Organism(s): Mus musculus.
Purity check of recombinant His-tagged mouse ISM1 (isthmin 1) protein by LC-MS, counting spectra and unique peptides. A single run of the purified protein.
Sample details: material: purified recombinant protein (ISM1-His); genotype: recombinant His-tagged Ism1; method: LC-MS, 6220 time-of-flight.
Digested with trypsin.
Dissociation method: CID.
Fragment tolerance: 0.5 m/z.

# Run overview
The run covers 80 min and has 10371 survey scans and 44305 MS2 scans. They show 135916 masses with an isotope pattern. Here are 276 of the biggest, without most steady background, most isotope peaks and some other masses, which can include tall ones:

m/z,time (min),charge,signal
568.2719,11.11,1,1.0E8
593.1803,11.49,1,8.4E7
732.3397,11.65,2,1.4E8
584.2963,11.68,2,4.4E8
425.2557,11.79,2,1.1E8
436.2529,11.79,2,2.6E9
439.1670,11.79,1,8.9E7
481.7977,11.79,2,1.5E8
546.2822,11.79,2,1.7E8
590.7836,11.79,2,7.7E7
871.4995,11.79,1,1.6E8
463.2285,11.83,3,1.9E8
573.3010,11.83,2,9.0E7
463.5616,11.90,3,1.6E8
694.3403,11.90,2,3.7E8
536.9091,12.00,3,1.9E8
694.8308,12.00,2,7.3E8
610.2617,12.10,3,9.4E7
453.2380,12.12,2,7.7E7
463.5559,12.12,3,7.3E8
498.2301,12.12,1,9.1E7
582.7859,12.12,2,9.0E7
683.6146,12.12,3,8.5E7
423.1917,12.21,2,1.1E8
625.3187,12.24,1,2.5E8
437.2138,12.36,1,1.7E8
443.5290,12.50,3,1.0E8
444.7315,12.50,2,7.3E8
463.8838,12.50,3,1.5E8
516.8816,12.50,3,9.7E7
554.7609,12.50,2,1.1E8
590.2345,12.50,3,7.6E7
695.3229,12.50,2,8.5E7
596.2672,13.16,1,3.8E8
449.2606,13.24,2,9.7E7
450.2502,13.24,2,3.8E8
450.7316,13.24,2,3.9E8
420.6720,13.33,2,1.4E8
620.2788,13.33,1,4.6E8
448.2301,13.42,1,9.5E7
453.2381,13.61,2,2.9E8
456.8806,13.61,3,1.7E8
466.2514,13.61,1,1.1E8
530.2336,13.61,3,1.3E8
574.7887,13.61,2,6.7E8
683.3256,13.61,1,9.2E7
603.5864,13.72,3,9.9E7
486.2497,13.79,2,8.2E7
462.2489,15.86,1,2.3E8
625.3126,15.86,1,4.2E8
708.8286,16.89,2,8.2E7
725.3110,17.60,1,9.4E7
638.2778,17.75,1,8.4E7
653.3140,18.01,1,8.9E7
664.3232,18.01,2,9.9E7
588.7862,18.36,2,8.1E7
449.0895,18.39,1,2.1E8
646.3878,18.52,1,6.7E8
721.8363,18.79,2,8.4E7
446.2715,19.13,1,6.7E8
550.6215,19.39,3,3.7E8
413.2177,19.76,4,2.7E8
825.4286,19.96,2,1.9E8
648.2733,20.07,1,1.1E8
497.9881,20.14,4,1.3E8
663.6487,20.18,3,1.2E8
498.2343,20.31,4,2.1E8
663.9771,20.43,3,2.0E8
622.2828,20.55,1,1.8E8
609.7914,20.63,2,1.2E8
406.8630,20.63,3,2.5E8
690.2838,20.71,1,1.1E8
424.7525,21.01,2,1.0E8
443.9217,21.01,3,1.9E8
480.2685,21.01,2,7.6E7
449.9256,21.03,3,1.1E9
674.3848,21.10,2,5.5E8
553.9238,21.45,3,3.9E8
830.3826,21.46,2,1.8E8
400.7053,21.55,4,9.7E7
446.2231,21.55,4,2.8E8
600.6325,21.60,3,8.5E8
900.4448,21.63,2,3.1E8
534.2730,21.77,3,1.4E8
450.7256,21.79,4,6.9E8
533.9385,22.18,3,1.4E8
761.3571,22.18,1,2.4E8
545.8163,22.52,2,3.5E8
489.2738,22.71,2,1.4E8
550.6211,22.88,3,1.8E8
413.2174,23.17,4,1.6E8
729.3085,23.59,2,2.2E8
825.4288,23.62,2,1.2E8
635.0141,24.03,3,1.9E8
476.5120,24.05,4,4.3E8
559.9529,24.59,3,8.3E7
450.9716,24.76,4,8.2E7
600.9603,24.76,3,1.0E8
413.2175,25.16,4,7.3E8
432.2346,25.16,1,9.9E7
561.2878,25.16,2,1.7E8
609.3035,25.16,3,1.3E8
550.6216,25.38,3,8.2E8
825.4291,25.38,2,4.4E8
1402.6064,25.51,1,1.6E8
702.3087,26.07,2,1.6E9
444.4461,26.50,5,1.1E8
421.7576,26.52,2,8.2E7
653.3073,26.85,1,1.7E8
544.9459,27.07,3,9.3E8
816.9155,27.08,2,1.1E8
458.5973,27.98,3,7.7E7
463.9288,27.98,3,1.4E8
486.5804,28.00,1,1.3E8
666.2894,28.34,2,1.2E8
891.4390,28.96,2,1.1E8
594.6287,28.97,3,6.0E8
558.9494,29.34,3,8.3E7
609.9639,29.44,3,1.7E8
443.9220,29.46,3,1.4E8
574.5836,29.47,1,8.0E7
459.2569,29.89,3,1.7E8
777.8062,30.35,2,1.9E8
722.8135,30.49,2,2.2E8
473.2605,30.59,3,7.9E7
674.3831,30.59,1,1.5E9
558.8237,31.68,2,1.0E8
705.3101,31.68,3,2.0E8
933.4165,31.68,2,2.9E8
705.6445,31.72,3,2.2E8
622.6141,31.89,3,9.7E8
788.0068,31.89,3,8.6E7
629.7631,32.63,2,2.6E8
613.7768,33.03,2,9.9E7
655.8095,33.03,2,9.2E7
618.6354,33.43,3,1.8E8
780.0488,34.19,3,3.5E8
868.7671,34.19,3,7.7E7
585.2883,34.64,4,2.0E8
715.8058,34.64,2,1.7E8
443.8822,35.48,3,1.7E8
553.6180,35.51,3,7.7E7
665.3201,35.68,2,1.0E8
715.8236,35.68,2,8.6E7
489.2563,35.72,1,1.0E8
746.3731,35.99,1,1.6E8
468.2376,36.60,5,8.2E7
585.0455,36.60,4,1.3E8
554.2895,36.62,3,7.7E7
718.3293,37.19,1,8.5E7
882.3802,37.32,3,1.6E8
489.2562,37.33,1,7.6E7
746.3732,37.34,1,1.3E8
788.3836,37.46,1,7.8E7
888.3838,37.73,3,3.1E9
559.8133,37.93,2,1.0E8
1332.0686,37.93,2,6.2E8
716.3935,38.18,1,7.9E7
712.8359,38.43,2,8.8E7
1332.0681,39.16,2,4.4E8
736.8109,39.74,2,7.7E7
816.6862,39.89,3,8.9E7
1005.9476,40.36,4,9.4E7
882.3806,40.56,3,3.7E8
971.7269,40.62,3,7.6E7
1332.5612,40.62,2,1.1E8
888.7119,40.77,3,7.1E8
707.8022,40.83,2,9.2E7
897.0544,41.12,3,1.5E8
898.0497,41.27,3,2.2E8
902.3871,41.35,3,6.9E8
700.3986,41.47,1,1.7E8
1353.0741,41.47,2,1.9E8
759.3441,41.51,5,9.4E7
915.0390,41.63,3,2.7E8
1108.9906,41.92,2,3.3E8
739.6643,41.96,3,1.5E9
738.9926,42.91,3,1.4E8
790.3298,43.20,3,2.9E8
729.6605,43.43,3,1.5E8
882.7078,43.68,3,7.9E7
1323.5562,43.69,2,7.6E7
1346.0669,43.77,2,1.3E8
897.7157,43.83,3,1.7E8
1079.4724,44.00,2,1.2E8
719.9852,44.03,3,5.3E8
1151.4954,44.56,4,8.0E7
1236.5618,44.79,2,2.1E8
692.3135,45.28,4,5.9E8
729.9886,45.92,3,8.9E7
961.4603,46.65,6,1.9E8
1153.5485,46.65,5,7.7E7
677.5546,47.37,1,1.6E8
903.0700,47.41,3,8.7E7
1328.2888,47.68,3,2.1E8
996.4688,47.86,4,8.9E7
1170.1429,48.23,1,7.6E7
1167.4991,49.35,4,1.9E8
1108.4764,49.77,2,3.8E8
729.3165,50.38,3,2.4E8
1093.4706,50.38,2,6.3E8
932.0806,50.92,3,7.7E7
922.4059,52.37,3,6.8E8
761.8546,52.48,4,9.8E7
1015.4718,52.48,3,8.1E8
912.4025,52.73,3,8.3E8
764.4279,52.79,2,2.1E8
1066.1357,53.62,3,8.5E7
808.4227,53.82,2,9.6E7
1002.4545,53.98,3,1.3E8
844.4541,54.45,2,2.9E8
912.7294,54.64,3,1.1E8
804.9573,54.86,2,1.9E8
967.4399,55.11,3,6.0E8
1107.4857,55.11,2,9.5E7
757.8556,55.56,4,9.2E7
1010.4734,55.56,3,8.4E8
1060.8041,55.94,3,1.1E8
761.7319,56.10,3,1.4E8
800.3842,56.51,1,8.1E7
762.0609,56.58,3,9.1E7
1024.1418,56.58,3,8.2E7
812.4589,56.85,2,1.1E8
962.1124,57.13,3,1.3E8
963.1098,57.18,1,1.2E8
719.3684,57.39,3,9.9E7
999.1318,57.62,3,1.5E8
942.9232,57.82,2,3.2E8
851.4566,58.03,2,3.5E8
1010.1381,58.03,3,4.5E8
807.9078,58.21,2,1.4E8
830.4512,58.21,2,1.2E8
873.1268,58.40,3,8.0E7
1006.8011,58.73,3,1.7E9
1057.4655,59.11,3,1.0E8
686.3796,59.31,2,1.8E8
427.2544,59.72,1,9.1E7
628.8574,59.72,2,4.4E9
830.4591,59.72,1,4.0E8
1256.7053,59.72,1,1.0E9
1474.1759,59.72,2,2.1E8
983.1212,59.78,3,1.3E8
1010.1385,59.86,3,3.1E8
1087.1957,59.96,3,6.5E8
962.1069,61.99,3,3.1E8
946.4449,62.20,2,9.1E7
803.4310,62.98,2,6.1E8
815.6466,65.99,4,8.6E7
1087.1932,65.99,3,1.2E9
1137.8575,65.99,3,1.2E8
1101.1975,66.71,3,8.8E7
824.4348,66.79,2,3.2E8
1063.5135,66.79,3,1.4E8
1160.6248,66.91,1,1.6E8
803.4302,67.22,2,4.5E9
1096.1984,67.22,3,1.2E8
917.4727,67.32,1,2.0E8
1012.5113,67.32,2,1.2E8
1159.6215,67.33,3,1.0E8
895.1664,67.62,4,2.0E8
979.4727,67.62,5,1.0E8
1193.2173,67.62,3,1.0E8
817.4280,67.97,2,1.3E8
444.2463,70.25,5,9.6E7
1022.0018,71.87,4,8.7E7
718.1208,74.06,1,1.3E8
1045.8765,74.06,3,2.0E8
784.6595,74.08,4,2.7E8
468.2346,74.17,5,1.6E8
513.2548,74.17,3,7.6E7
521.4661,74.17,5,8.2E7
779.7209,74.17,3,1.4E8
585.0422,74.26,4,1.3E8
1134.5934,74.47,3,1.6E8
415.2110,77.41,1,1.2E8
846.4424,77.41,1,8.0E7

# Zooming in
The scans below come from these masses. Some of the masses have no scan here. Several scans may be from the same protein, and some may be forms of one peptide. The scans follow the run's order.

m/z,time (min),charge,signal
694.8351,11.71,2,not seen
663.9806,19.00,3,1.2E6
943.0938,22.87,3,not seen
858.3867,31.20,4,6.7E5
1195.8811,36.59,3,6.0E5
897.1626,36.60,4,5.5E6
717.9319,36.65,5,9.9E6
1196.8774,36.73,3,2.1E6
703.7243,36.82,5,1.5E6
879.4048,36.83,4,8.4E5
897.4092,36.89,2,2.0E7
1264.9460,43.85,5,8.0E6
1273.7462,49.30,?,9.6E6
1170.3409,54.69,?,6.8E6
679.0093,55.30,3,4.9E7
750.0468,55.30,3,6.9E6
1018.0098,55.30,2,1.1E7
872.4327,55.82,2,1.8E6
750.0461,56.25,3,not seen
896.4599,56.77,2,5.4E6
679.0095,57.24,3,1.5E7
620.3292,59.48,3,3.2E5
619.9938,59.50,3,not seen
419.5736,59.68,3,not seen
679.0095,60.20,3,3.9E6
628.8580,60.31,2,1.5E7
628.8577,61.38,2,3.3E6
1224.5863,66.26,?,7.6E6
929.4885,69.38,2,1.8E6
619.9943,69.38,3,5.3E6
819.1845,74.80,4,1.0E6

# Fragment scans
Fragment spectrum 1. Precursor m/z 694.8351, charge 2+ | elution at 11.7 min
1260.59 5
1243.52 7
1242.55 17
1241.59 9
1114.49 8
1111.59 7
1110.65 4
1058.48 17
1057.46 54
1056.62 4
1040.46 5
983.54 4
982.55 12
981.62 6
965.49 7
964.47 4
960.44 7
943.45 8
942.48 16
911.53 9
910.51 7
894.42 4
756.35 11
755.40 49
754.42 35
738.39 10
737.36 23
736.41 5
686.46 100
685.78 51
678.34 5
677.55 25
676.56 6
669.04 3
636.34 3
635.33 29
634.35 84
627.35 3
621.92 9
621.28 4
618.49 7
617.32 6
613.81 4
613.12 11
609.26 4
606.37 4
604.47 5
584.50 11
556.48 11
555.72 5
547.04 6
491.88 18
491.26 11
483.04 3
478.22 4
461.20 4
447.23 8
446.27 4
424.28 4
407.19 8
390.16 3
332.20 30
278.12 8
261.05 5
Sequence: YNEARPPNN[Deamidated]GQK, 90%
Peak identities: b2-NH3 = 261.05, b2 = 278.12, y3 = 332.20, b3-NH3 = 390.16, b3 = 407.19, y4 = 447.23, b4-NH3 = 461.20, b4 = 478.22, y9++ = 491.88, y10++ = 556.48, a5 = 606.37, b5-NH3 = 617.32, b11++ = 621.92, b5 = 634.35, b5 isotope = 635.33, p-H2O++ = 685.78, y7-H2O = 737.36, y7 = 755.40, y7 isotope = 756.35, y8-NH3 = 894.42, y8 = 911.53, b8 = 942.48, b8 isotope = 943.45, y9-NH3 = 965.49, y9 = 982.55, y9 isotope = 983.54, b9-NH3 = 1040.46, b9 = 1057.46, b9 isotope = 1058.48, y10 = 1111.59, b10 = 1114.49, b11 = 1242.55, b11 isotope = 1243.52

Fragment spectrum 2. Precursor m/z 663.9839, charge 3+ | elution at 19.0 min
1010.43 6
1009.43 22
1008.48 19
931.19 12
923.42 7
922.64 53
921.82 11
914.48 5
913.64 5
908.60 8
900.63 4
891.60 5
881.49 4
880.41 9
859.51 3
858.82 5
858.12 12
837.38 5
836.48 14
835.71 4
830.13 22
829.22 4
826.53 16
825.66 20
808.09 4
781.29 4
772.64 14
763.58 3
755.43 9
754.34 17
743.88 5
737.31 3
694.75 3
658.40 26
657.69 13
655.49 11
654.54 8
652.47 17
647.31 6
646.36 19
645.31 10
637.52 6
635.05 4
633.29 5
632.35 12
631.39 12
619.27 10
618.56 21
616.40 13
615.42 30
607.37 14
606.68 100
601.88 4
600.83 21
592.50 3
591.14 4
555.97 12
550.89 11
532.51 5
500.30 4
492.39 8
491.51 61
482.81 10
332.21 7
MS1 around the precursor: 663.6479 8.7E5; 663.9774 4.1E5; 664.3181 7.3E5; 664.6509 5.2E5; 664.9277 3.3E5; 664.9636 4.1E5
Sequence: GDWSRYNEARPPNNGQK isolated at M+1, 95%
Peak identities: y3 = 332.21, y9++ = 491.51, y10++ = 555.97, y15+++ = 606.68, b16+++ = 615.42, b10++ = 618.56, y7 = 754.34, y7 isotope = 755.43, y13++ or b13++ = 772.64, b15++ = 858.12, b16++ = 921.82, b8 = 1008.48

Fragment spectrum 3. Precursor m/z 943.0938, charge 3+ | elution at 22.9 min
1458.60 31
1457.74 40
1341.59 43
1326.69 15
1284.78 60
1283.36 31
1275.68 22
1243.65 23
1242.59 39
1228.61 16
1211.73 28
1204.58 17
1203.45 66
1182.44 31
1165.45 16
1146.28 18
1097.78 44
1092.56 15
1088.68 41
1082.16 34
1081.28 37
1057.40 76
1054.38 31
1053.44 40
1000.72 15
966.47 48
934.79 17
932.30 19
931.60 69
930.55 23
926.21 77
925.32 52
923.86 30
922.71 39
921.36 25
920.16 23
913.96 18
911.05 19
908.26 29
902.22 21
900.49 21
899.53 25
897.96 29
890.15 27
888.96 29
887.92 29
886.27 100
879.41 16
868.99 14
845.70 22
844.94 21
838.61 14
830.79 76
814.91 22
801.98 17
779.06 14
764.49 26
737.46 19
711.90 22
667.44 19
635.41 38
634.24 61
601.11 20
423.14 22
Relative to scan 1, the neutral mass is about 1438.60 Da heavier. The peaks in common include that scan's b5, b9 and b11.
Sequence: YNEARPPNN[+0.9840]GQKC[+71.0371]TESPSDEDYIK, 85%
Peak identities: y3 = 423.14, b5 = 634.24, y17+++ or y5 = 667.44, y15++ = 886.27, b15++ = 887.92, b16++ = 931.60, y8 = 966.47, y17++ = 1000.72, y9 = 1053.44, y9 isotope = 1054.38, b9 = 1057.40, b19++ = 1081.28, y19++ = 1097.78, y10-NH3 = 1165.45, y10 = 1182.44, b21++ = 1203.45, b11 = 1242.59, b11 isotope = 1243.65, y22++ or b22-H2O++ = 1275.68, y11 = 1283.36, b22++ = 1284.78

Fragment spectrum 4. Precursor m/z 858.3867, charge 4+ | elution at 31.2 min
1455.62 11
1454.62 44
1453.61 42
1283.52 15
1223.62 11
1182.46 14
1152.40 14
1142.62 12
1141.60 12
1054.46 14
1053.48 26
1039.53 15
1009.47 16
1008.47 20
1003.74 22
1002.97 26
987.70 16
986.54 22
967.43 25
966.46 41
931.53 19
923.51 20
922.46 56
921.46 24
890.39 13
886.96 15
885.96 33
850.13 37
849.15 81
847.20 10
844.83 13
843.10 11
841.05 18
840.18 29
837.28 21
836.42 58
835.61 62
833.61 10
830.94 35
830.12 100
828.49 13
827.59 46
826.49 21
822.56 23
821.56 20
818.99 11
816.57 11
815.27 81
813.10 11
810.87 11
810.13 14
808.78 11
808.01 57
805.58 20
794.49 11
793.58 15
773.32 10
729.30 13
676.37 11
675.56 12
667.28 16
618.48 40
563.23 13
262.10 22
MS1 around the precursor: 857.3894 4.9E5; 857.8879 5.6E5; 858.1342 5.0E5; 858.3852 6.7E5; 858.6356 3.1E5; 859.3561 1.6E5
Sequence: GDWSRYNEARPPNN[+0.9840]GQKC[+71.0371]TESPSDEDYIK isolated at M+2, 75% or GDWSRYNEARPPN[+0.9840]NGQKC[+71.0371]TESPSDEDYIK isolated at M+2, 10% or GDWSRYN[+0.9840]EARPPNNGQKC[+71.0371]TESPSDEDYIK isolated at M+2, 5%
Peak identities (top candidate): b10++ = 618.48, y5 = 667.28, y12++ = 729.30, y13++ = 793.58, y21+++ = 808.01, b14++ = 830.12, y15++ = 885.96, b16++ = 922.46, y8 = 966.46, y8 isotope = 967.43, b17++ = 986.54, b26+++ = 1002.97, b8 = 1008.47, b8 isotope = 1009.47, y9 = 1053.48, y9 isotope = 1054.46, y10 = 1182.46, y11 = 1283.52

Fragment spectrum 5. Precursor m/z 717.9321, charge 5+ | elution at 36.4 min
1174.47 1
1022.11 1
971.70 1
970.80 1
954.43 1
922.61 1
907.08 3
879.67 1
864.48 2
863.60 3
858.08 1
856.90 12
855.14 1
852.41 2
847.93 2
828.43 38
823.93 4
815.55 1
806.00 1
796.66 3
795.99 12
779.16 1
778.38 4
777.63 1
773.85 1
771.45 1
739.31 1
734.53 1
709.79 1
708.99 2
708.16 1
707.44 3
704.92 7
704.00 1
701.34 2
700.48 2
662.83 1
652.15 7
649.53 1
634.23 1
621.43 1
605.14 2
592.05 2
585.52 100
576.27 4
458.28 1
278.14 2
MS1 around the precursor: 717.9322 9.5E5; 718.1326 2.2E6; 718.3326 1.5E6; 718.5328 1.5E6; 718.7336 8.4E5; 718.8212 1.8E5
Sequence: YNEARPPNNGQKC[+71.0371]TESPSDEDYIKQFQEAR, 90%
Peak identities: y6 = 778.38, b21-H2O+++ = 795.99, b7 = 828.43, y14++ = 863.60, y15++ = 907.08

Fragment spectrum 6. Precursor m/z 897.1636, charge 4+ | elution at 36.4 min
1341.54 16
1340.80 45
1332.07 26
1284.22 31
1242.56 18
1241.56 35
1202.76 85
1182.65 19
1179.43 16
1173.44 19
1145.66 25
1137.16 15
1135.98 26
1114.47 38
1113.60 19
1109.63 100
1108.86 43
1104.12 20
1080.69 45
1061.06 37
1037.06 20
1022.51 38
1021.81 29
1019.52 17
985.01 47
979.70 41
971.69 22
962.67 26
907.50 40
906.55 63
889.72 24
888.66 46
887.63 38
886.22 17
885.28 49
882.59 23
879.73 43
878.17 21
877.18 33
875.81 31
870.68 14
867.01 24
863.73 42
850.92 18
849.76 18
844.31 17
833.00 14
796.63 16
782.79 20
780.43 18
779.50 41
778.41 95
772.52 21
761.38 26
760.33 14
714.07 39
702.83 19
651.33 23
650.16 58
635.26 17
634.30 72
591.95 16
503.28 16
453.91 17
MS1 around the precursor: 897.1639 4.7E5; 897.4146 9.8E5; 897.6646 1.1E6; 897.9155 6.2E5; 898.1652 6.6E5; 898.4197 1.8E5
Sequence: YNEARPPNNGQKC[+71.0371]TESPSDEDYIKQFQEAR, 90%
Peak identities: y7++ = 453.91, y4 = 503.28, y9++ or b15+++ = 591.95, b5 = 634.30, b5 isotope = 635.26, y11++ = 714.07, y6-NH3 = 761.38, b13++ = 772.52, y6 = 778.41, y6 isotope = 779.50, y21+++ = 844.31, b15++ = 887.63, y7 = 906.55, y7 isotope = 907.50, y16++ = 971.69, b17++ or b25+++ = 979.70, y25+++ = 985.01, y8 = 1019.52, y26+++ = 1037.06, b19++ = 1080.69, y18++ = 1108.86, b10 = 1113.60, b28+++ = 1114.47, y19++ = 1173.44, y9 = 1182.65, b21++ = 1202.76, b11 = 1241.56, b11 isotope = 1242.56, b22++ = 1284.22, b23++ = 1340.80

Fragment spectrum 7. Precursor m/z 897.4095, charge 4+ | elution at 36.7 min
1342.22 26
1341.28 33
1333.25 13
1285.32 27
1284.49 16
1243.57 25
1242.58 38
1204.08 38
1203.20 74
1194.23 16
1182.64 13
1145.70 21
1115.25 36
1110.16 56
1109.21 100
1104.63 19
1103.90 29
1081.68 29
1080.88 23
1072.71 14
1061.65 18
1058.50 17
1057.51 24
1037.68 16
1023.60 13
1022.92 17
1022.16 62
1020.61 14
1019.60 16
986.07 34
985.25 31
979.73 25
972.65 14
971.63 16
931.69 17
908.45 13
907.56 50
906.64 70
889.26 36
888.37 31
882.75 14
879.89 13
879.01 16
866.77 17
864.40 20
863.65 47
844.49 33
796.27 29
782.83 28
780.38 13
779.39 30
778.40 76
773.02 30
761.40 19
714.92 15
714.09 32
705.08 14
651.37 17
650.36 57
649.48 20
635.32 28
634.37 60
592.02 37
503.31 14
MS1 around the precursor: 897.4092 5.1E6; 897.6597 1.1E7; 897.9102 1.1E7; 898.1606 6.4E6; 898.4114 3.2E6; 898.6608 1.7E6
Against scan 6, the neutral mass is about 0.98 Da heavier. Shared peaks include that scan's y6, y7, y8, y9, y11++, y16++, y18++ and y25+++.
Sequence: YNEARPPNN[+0.9840]GQKC[+71.0371]TESPSDEDYIKQFQEAR, 60% or YNEARPPN[+0.9840]NGQKC[+71.0371]TESPSDEDYIKQFQEAR, 10% or YN[+0.9840]EARPPNNGQKC[+71.0371]TESPSDEDYIKQFQEAR, 10%
Peak identities (top candidate): y4 = 503.31, y9++ = 592.02, b5 = 634.37, b5 isotope = 635.32, y10++ = 649.48, y5 = 650.36, y5 isotope = 651.37, y11++ = 714.09, y6-NH3 = 761.40, b13++ = 773.02, y6 = 778.40, y6 isotope = 779.39, y14++ = 863.65, b15-H2O++ = 879.01, y22+++ = 882.75, b15++ = 888.37, y7 = 906.64, y7 isotope = 907.56, b16++ = 931.69, y16++ = 971.63, y25+++ = 985.25, y8 = 1019.60, y17++ = 1022.16, b18++ = 1023.60, b9 = 1057.51, b9 isotope = 1058.50, b19++ = 1080.88, y18++ = 1109.21, b20++ = 1145.70, y9 = 1182.64, b21-H2O++ = 1194.23, b21++ = 1203.20, b11 = 1242.58, b11 isotope = 1243.57, b22++ = 1284.49, b23++ = 1341.28

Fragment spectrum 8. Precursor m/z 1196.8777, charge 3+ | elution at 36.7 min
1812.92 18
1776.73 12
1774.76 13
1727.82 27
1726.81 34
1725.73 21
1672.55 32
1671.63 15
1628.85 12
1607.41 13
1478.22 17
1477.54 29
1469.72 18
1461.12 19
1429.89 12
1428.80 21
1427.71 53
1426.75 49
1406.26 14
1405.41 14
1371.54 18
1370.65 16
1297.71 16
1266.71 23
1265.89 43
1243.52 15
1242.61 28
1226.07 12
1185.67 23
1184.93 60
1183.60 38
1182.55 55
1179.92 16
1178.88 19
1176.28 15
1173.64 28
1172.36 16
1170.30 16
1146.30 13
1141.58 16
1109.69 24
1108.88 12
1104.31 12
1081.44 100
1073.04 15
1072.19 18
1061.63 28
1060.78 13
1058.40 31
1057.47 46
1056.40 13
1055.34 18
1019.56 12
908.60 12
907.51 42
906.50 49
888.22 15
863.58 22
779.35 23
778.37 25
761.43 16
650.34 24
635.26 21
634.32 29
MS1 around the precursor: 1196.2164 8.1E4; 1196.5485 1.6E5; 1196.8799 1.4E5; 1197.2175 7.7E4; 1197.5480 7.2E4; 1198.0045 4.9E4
Sequence: YNEARPPNN[+0.9840]GQKC[+71.0371]TESPSDEDYIKQFQEAR isolated at M+2, 85%
Peak identities: b5 = 634.32, y5 = 650.34, y6 = 778.37, y14++ = 863.58, b15++ = 888.22, y7 = 906.50, y8 = 1019.56, b9 = 1057.47, b9 isotope = 1058.40, b19++ = 1081.44, y9 = 1182.55, y9 isotope = 1183.60, b11 = 1242.61, b11 isotope = 1243.52, y21++ = 1265.89, y10 = 1297.71, b12 = 1370.65, b24++ = 1405.41, y11 = 1426.75, y11 isotope = 1427.71, y25++ = 1477.54, y13 = 1628.85, y14 = 1725.73, b15 = 1774.76, y15 = 1812.92

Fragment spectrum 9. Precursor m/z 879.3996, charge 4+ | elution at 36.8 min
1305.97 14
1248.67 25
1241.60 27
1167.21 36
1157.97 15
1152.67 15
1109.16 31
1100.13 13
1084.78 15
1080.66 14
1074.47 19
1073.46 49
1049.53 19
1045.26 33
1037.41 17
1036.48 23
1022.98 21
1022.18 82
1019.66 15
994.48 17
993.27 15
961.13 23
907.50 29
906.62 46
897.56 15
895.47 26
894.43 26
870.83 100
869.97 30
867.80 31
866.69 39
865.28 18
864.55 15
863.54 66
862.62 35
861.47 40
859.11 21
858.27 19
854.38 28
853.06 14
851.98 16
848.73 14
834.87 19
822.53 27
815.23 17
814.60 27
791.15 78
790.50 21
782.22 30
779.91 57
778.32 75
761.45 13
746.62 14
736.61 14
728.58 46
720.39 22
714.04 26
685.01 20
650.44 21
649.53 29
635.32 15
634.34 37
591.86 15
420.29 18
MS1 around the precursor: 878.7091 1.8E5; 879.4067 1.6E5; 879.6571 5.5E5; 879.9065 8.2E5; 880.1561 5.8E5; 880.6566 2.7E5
Relative to scan 6, the neutral mass is about 71.06 Da lighter. Shared peaks include that scan's b5, b11, y6, y7, y8 and y11++. Moved by the same mass, divided by the ion's charge: that scan's b15++ to 851.98, b19++ to 1045.26, b21++ to 1167.21, b22++ to 1248.67, y18++ to 1073.46.
Sequence: YNEARPPNNGQKCTESPSDEDYIKQFQEAR, 90%
Peak identities: b5 = 634.34, b5 isotope = 635.32, y10++ = 649.53, y11++ = 714.04, y6-NH3 = 761.45, y6 = 778.32, b15++ = 851.98, y14++ = 863.54, b23+++ = 870.83, b16++ = 895.47, y7 = 906.62, y7 isotope = 907.50, y8 = 1019.66, y17++ = 1022.18, b19++ = 1045.26, y18++ = 1073.46, b21++ = 1167.21, b11 = 1241.60, b22++ = 1248.67

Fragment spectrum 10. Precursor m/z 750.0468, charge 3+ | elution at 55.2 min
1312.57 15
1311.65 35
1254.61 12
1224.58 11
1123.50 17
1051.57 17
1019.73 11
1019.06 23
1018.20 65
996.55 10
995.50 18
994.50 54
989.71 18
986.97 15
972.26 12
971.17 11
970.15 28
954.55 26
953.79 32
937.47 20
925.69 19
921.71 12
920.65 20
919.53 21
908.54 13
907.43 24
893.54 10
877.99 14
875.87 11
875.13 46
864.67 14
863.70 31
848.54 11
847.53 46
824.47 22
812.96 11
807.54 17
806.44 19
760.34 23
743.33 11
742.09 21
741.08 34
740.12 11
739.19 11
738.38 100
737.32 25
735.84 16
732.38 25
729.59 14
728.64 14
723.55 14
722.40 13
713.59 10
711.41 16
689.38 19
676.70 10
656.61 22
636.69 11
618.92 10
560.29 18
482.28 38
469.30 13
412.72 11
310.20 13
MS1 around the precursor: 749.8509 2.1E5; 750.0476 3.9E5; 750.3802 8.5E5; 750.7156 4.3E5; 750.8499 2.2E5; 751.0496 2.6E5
Sequence: [Formyl]-GKGAGTPNLISTEFSAELHYK, 85%
Peak identities: y2 = 310.20, b9++ = 412.72, b10++ = 469.30, b6-H2O = 482.28, y4 = 560.29, b13-H2O++ = 618.92, y17+++ = 636.69, y11++ = 656.61, y5 = 689.38, b8 = 711.41, b15-H2O++ = 735.84, y6 = 760.34, b9-H2O = 806.44, b9 = 824.47, y7 = 847.53, y7 isotope = 848.54, y15++ = 875.13, b10-H2O = 919.53, y16++ = 925.69, b10 = 937.47, y17++ = 953.79, b19++ = 970.15, y18++ = 989.71, y8 = 994.50, y8 isotope = 995.50, y19++ = 1018.20, b20++ = 1051.57, y9 = 1123.50, y10 = 1224.58, b13 = 1254.61, y11 = 1311.65, y11 isotope = 1312.57

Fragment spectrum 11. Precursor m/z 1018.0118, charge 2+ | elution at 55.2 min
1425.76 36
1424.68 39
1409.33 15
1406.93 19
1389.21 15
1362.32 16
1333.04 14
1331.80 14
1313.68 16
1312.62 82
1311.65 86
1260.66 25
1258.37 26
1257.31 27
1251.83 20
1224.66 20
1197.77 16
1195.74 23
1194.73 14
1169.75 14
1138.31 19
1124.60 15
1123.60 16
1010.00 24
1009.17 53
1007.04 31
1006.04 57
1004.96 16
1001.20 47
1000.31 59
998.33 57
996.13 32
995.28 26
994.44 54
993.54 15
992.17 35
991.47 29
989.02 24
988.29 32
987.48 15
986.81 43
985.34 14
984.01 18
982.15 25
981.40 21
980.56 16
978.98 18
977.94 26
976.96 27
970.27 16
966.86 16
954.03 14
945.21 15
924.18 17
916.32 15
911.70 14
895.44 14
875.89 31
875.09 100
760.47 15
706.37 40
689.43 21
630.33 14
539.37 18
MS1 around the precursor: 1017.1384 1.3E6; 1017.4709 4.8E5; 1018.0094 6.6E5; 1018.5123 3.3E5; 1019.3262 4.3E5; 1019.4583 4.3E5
Against scan 10, this peptide measures about 213.11 Da lighter. The peaks in common include that scan's y5, y6, y8, y9, y10, y11, y15++ and y17++.
Sequence: GAGTPNLISTEFSAELHYK, 99%
Peak identities: y5 = 689.43, b8-H2O = 706.37, y6 = 760.47, y15++ = 875.09, b10-NH3 = 895.44, y17++ = 954.03, y8 = 994.44, y8 isotope = 995.28, p-H2O++ = 1009.17, y9 = 1123.60, y10 = 1224.66, y11 = 1311.65, y11 isotope = 1312.62, y12 = 1424.68, y12 isotope = 1425.76

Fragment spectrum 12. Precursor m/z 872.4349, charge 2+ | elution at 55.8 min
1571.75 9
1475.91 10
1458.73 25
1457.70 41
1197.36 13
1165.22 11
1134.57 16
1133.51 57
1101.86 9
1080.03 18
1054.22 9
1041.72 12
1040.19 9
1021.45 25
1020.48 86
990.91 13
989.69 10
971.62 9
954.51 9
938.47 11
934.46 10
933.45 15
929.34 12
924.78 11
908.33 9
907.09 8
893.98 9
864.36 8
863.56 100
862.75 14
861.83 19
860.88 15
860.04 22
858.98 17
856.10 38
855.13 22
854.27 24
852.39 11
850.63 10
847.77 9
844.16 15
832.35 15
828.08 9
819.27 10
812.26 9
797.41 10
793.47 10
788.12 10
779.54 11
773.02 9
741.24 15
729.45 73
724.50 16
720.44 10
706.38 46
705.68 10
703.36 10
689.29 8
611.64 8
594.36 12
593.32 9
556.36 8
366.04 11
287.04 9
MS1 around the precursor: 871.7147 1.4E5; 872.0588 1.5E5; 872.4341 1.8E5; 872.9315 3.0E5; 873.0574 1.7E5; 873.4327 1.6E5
Against scan 11, the neutral mass is about 291.15 Da lighter. Shifted by that mass: scan 11's y8 to 703.36 (y6 here), y9 to 832.35 (y7 here), y10 to 933.45 (y8 here), y11 to 1020.48 (y9 here), y12 to 1133.51 (y10 here).
Sequence: GAGTPNLISTEFSAELH, 99%
Peak identities: b4 = 287.04, y5 = 556.36, b7-H2O = 593.32, b7-NH3 = 594.36, y6 = 703.36, b8-H2O = 706.38, b8 = 724.50, y13++ = 729.45, b9-H2O = 793.47, y7 = 832.35, y16++ = 844.16, p-H2O++ = 863.56, y8 = 933.45, y8 isotope = 934.46, y9 = 1020.48, y9 isotope = 1021.45, y10 = 1133.51, y10 isotope = 1134.57, y13 = 1457.70, y13 isotope = 1458.73, b16-NH3 = 1571.75

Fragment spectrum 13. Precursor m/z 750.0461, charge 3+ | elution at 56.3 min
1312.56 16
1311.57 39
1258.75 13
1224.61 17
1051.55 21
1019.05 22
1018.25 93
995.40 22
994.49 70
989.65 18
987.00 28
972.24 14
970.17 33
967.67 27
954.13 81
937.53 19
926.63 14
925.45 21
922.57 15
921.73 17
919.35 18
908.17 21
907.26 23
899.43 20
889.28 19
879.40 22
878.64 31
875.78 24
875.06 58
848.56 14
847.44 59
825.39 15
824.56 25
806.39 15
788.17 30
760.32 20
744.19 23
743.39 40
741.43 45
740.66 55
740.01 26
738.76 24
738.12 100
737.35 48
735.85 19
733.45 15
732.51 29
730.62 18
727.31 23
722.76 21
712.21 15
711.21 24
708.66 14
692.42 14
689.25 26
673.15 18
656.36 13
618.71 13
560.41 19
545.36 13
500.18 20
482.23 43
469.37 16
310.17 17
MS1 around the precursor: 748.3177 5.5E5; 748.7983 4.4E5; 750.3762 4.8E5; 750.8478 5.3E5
Same precursor as scan 10. Recurring here: that scan's y10, y11, y11++, y15++, y16++, y17++, y18++ and y19++.
Sequence: [Formyl]-GKGAGTPNLISTEFSAELHYK, 85%
Peak identities: y2 = 310.17, b10++ = 469.37, b6-H2O = 482.23, b6 = 500.18, y4 = 560.41, y11++ = 656.36, y5 = 689.25, b14-H2O++ = 692.42, b8 = 711.21, b8 isotope = 712.21, b15-H2O++ = 735.85, y6 = 760.32, b9-H2O = 806.39, b9 = 824.56, b9 isotope = 825.39, y7 = 847.44, y7 isotope = 848.56, y15++ = 875.06, y16++ = 925.45, b10 = 937.53, y17++ = 954.13, b19++ = 970.17, y18++ = 989.65, y8 = 994.49, y8 isotope = 995.40, y19++ = 1018.25, b20++ = 1051.55, y10 = 1224.61, y11 = 1311.57, y11 isotope = 1312.56

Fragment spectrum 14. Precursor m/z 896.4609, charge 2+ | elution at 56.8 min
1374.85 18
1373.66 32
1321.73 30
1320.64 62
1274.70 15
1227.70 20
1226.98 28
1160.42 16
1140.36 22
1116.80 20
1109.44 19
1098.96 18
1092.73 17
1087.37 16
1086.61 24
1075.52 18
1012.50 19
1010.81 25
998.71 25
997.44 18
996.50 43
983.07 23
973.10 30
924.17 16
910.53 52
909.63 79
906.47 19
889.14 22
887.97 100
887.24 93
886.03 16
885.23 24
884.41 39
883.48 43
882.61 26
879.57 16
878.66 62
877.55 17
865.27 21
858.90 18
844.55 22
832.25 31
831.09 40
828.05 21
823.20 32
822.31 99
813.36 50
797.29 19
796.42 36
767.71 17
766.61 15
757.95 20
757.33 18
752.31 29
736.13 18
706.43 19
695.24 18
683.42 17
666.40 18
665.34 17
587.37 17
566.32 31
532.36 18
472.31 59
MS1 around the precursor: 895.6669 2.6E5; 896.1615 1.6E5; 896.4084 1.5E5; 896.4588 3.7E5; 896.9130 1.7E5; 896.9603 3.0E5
Sequence: GKGAGTPNLISTEFSAEL, 99%
Peak identities: b6 = 472.31, y5 = 566.32, b8-H2O = 665.34, b8-NH3 = 666.40, b8 = 683.42, y6 = 695.24, y7 or b9 = 796.42, b17++ = 831.09, y8 = 883.48, p-H2O++ = 887.24, b10 = 909.63, b10 isotope = 910.53, y9 = 996.50, y9 isotope = 997.44, y12 = 1320.64, y12 isotope = 1321.73, b14 = 1373.66, b14 isotope = 1374.85

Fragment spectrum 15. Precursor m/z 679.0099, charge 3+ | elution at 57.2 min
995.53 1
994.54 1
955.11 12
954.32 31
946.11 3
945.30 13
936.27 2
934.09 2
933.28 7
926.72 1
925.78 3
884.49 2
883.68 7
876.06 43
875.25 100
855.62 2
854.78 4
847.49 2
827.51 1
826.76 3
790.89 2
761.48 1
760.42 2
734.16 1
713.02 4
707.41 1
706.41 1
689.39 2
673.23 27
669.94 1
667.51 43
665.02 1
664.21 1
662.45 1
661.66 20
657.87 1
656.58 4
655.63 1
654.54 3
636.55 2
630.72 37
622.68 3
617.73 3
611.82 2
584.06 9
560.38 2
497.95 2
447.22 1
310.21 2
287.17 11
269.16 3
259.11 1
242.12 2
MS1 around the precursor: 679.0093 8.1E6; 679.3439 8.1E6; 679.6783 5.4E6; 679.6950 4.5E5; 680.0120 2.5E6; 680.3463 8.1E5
Relative to scan 12, the neutral mass is about 291.15 Da heavier. Recurring here: scan 12's b4. Moved by the same mass, divided by the ion's charge: that scan's y5 to 847.49 (y7 here), y13++ to 875.25 (y15++ here).
Sequence: GAGTPNLISTEFSAELHYK, 99%
Peak identities: b4-H2O = 269.16, b4 = 287.17, y15+++ = 584.06, y11++ = 656.58, p-H2O+++ = 673.23, y12++ = 713.02, y14++ = 826.76, y7 = 847.49, y15++ = 875.25, y16++ = 925.78, b18++ or y17-H2O++ = 945.30, y17++ = 954.32

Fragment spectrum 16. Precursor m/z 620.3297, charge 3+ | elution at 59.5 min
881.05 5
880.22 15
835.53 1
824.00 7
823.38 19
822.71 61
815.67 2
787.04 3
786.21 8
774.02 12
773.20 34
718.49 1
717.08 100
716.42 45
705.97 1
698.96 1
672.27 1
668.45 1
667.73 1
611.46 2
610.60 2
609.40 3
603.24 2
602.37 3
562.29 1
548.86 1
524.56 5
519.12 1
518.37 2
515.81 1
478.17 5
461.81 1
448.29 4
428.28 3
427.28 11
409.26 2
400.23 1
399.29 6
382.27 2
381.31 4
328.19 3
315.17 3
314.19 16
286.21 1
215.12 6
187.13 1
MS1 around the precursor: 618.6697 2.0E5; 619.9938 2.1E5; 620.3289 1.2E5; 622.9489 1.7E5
Sequence: VDVLPWIIC[+71.0371]KGDWSR isolated at M+1, 90%
Peak identities: b2 = 215.12, b3 = 314.19, a4 = 399.29, b4-H2O = 409.26, b4 = 427.28, b4 isotope = 428.28, y3 = 448.29, y5-H2O = 602.37, y11++ = 716.42, y12++ = 773.20, y13++ = 822.71, b7 = 823.38, y14++ = 880.22

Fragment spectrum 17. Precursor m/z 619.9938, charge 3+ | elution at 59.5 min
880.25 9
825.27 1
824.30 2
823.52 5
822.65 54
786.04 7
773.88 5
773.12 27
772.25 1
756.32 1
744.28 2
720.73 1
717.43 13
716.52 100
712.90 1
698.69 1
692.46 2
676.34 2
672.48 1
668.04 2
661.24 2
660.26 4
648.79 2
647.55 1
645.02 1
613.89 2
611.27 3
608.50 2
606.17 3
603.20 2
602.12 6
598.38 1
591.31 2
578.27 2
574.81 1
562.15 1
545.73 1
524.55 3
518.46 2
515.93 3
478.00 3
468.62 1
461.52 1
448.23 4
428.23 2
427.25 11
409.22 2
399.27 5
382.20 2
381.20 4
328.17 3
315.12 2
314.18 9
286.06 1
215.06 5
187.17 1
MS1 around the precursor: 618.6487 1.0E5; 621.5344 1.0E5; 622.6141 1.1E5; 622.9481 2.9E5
Sequence: VDVLPWIIC[+71.0371]KGDWSR, 90%
Peak identities: b2 = 215.06, b3 = 314.18, a4 = 399.27, b4-H2O = 409.22, b4 = 427.25, b4 isotope = 428.23, y3 = 448.23, y10++ = 668.04, y11++ = 716.52, y12++ = 773.12, y13++ = 822.65, b7 = 823.52, y14++ = 880.25

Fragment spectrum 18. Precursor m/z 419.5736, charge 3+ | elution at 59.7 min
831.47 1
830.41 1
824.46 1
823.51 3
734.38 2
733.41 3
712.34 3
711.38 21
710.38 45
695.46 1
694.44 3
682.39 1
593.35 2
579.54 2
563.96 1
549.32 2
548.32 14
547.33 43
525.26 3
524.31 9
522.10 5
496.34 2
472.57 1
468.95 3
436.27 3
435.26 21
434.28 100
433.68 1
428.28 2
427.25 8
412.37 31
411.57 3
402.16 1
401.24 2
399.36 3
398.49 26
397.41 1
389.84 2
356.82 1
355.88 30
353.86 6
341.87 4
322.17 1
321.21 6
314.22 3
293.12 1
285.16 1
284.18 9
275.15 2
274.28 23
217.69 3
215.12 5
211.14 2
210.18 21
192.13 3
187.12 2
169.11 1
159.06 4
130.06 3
Relative to scan 17, the neutral mass is about 601.26 Da lighter. Recurring here: scan 17's b2, b3, b4 and b7. Shifted by that mass, divided by the ion's charge: scan 17's y13++ to 522.10 (y8++ here).
Sequence: VDVLPWIIC[+71.0371]K, 90%
Peak identities: y1-NH3 = 130.06, imm W = 159.06, a2 = 187.12, b2 = 215.12, y3++ = 217.69, y4++ = 274.28, b3 = 314.22, y2 = 321.21, b6++ = 355.88, b7++ = 412.37, b4 = 427.25, b4 isotope = 428.28, y3 = 434.28, y3 isotope = 435.26, b8++ = 468.95, y8++ = 522.10, b5 = 524.31, b5 isotope = 525.26, y4 = 547.33, y4 isotope = 548.32, b6 = 710.38, b6 isotope = 711.38, y5 = 733.41, y5 isotope = 734.38, b7 = 823.51, b7 isotope = 824.46

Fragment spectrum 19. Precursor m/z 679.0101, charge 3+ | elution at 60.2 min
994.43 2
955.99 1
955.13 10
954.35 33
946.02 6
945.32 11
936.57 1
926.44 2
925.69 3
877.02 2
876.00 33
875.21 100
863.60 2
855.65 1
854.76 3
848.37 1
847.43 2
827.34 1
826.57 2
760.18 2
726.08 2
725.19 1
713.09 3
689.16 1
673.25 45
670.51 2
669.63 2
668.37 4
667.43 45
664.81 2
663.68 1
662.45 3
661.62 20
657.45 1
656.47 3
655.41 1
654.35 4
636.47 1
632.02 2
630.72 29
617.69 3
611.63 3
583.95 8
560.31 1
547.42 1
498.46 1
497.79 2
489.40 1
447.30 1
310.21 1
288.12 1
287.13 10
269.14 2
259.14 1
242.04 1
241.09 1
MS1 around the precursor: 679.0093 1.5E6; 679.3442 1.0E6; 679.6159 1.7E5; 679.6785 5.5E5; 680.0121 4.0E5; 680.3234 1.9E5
Same precursor as scan 15, but 3 min later. Recurring here: scan 15's b4, y7, y11++, y12++, y15++, y15+++, y16++ and y17++.
Sequence: GAGTPNLISTEFSAELHYK, 99%
Peak identities: b4 = 287.13, y8++ = 497.79, y15+++ = 583.95, y17-H2O+++ or y17-NH3+++ = 630.72, y11++ = 656.47, p-H2O+++ = 673.25, y12++ = 713.09, y7 = 847.43, y7 isotope = 848.37, y15++ = 875.21, y16++ = 925.69, b18++ or y17-H2O++ = 945.32, y17++ = 954.35

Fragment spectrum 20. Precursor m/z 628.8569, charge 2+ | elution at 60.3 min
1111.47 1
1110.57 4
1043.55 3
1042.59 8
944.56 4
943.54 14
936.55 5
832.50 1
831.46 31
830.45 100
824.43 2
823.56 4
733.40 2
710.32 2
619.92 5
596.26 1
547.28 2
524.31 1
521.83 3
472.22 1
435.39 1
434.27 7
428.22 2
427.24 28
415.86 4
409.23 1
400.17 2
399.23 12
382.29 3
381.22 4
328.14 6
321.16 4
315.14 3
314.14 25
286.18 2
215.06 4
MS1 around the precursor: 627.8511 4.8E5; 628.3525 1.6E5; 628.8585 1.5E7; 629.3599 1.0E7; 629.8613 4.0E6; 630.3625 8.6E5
Same neutral mass as scan 18, in a different charge state. Shared peaks include that scan's b3, b4, b5, b7, y2, y3, y4 and y8++.
Sequence: VDVLPWIIC[+71.0371]K, 90%
Peak identities: b2 = 215.06, a3 = 286.18, b3 = 314.14, y2 = 321.16, a4 = 399.23, b4-H2O = 409.23, y6++ = 415.86, b4 = 427.24, b4 isotope = 428.22, y3 = 434.27, y3 isotope = 435.39, y8++ = 521.83, b5 = 524.31, y4 = 547.28, p-H2O++ = 619.92, b7 = 823.56, b7 isotope = 824.43, y6 = 830.45, y6 isotope = 831.46, b8 = 936.55, y7 = 943.54, y7 isotope = 944.56, y8 = 1042.59, y8 isotope = 1043.55, b9 = 1110.57, b9 isotope = 1111.47

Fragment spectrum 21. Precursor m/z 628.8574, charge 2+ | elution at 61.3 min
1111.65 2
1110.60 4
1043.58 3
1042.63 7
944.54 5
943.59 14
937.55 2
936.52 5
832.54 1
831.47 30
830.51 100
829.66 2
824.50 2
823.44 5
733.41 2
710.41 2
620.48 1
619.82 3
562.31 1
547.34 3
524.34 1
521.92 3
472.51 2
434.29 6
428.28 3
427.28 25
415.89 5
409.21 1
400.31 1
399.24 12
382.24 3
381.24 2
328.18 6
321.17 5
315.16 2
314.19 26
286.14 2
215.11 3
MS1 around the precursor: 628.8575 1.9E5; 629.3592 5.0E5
Same precursor as scan 20. Recurring here: that scan's y2, y3, y4, y6, y6++, y7, y8 and y8++.
Sequence: VDVLPWIIC[+71.0371]K, 90%
Peak identities: b2 = 215.11, a3 = 286.14, b3 = 314.19, y2 = 321.17, a4 = 399.24, b4-H2O = 409.21, y6++ = 415.89, b4 = 427.28, b4 isotope = 428.28, y3 = 434.29, y7++ = 472.51, y8++ = 521.92, b5 = 524.34, y4 = 547.34, p-H2O++ = 619.82, b6 = 710.41, b7 = 823.44, b7 isotope = 824.50, y6 = 830.51, y6 isotope = 831.47, b8 = 936.52, b8 isotope = 937.55, y7 = 943.59, y7 isotope = 944.54, y8 = 1042.63, y8 isotope = 1043.58, b9 = 1110.60, b9 isotope = 1111.65

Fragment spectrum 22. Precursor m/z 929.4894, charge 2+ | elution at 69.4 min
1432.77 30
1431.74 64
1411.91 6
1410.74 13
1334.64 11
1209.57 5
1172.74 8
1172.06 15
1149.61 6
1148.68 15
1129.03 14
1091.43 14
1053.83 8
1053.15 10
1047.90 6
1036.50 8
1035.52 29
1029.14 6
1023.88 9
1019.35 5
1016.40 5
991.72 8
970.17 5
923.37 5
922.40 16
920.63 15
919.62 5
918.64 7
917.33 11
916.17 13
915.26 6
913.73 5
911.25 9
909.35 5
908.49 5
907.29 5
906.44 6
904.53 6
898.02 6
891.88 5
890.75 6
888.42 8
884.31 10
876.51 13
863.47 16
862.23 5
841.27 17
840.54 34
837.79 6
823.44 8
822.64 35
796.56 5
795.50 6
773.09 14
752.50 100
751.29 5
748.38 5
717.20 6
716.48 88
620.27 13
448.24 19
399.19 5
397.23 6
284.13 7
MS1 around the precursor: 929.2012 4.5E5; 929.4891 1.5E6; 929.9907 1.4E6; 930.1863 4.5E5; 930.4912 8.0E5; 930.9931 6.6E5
Same neutral mass as scan 17, at another charge, but 10 min later. The peaks in common include scan 17's b7, y3, y11++, y12++ and y13++.
Sequence: VDVLPWIIC[+71.0371]KGDWSR, 90%
Peak identities: a4 = 399.19, y3 = 448.24, y5 = 620.27, y11++ = 716.48, y6 = 748.38, y12++ = 773.09, a7 = 795.50, y13++ = 822.64, b7 = 823.44, y7-H2O = 904.53, a8 = 908.49, b8-H2O = 918.64, b8-H2O isotope = 919.62, p-H2O++ = 920.63, y7 = 922.40, y7 isotope = 923.37, y8 = 1035.52, y8 isotope = 1036.50, y9 = 1148.68, y9 isotope = 1149.61, y10 = 1334.64, b12 = 1410.74, b12 isotope = 1411.91, y11 = 1431.74, y11 isotope = 1432.77

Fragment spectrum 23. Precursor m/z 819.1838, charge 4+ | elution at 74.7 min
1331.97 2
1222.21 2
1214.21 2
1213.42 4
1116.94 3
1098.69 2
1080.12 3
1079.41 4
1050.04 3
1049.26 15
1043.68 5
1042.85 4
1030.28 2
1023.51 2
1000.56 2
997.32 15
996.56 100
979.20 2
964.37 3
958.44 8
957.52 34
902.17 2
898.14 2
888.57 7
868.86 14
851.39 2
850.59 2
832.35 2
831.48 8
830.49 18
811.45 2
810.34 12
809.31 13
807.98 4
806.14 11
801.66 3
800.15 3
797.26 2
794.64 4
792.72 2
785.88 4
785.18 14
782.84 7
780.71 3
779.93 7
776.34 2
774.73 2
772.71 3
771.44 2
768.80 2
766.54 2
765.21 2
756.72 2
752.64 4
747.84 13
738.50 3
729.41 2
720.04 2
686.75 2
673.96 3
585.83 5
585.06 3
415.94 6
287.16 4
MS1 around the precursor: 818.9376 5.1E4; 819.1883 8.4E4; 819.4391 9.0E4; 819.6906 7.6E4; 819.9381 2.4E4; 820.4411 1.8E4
Sequence: GAGTPNLISTEFSAELHYKVDVLPWIIC[+71.0371]K isolated at M+1, 90%
Peak identities: b4 = 287.16, y6++ = 415.94, b14++ = 673.96, b23-H2O+++ = 809.31, y6 = 830.49, y6 isotope = 831.48, y25+++ = 996.56, y27+++ = 1049.26, y18++ = 1116.94

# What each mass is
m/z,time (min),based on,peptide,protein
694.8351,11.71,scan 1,YNEARPPNN[Deamidated]GQK,Ism1
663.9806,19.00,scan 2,GDWSRYNEARPPNNGQK isolated at M+1,Ism1
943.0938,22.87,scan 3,YNEARPPNN[+0.9840]GQKC[+71.0371]TESPSDEDYIK,Ism1
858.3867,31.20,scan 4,GDWSRYNEARPPNN[+0.9840]GQKC[+71.0371]TESPSDEDYIK isolated at M+2 (uncertain),Ism1
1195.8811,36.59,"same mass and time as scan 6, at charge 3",YNEARPPNNGQKC[+71.0371]TESPSDEDYIKQFQEAR,Ism1
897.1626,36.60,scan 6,YNEARPPNNGQKC[+71.0371]TESPSDEDYIKQFQEAR,Ism1
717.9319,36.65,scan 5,YNEARPPNNGQKC[+71.0371]TESPSDEDYIKQFQEAR,Ism1
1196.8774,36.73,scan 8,YNEARPPNN[+0.9840]GQKC[+71.0371]TESPSDEDYIKQFQEAR isolated at M+2,Ism1
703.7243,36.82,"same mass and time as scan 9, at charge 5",YNEARPPNNGQKCTESPSDEDYIKQFQEAR,Ism1
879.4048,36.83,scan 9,YNEARPPNNGQKCTESPSDEDYIKQFQEAR,Ism1
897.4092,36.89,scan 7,YNEARPPNN[+0.9840]GQKC[+71.0371]TESPSDEDYIKQFQEAR (uncertain),"Ism1, if the peptide is right"
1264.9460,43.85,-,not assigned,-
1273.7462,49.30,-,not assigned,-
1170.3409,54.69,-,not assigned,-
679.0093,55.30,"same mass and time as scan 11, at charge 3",GAGTPNLISTEFSAELHYK,Ism1
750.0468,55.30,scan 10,[Formyl]-GKGAGTPNLISTEFSAELHYK,Ism1
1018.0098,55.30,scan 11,GAGTPNLISTEFSAELHYK,Ism1
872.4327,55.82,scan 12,GAGTPNLISTEFSAELH,Ism1
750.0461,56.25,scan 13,[Formyl]-GKGAGTPNLISTEFSAELHYK,Ism1
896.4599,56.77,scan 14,GKGAGTPNLISTEFSAEL,Ism1
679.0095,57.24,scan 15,GAGTPNLISTEFSAELHYK,Ism1
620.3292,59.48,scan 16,VDVLPWIIC[+71.0371]KGDWSR isolated at M+1,Ism1
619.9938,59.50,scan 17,VDVLPWIIC[+71.0371]KGDWSR,Ism1
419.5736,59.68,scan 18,VDVLPWIIC[+71.0371]K,Ism1
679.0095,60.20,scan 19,GAGTPNLISTEFSAELHYK,Ism1
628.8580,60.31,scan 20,VDVLPWIIC[+71.0371]K,Ism1
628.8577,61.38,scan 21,VDVLPWIIC[+71.0371]K,Ism1
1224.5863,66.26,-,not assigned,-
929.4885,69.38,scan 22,VDVLPWIIC[+71.0371]KGDWSR,Ism1
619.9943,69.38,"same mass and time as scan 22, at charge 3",VDVLPWIIC[+71.0371]KGDWSR,Ism1
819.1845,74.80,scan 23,GAGTPNLISTEFSAELHYKVDVLPWIIC[+71.0371]K isolated at M+1,Ism1

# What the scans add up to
- Scans 1, 2, 3, 4, 5, 6, 8, 9, 10, 11, 12, 13, 14, 15, 16, 17, 18, 19, 20, 21, 22 and 23: 12 peptides of Isthmin-1 (Ism1, A2ATD1). These scans cover residues 387-452 of its 454 residues. Scan 7 may belong here too.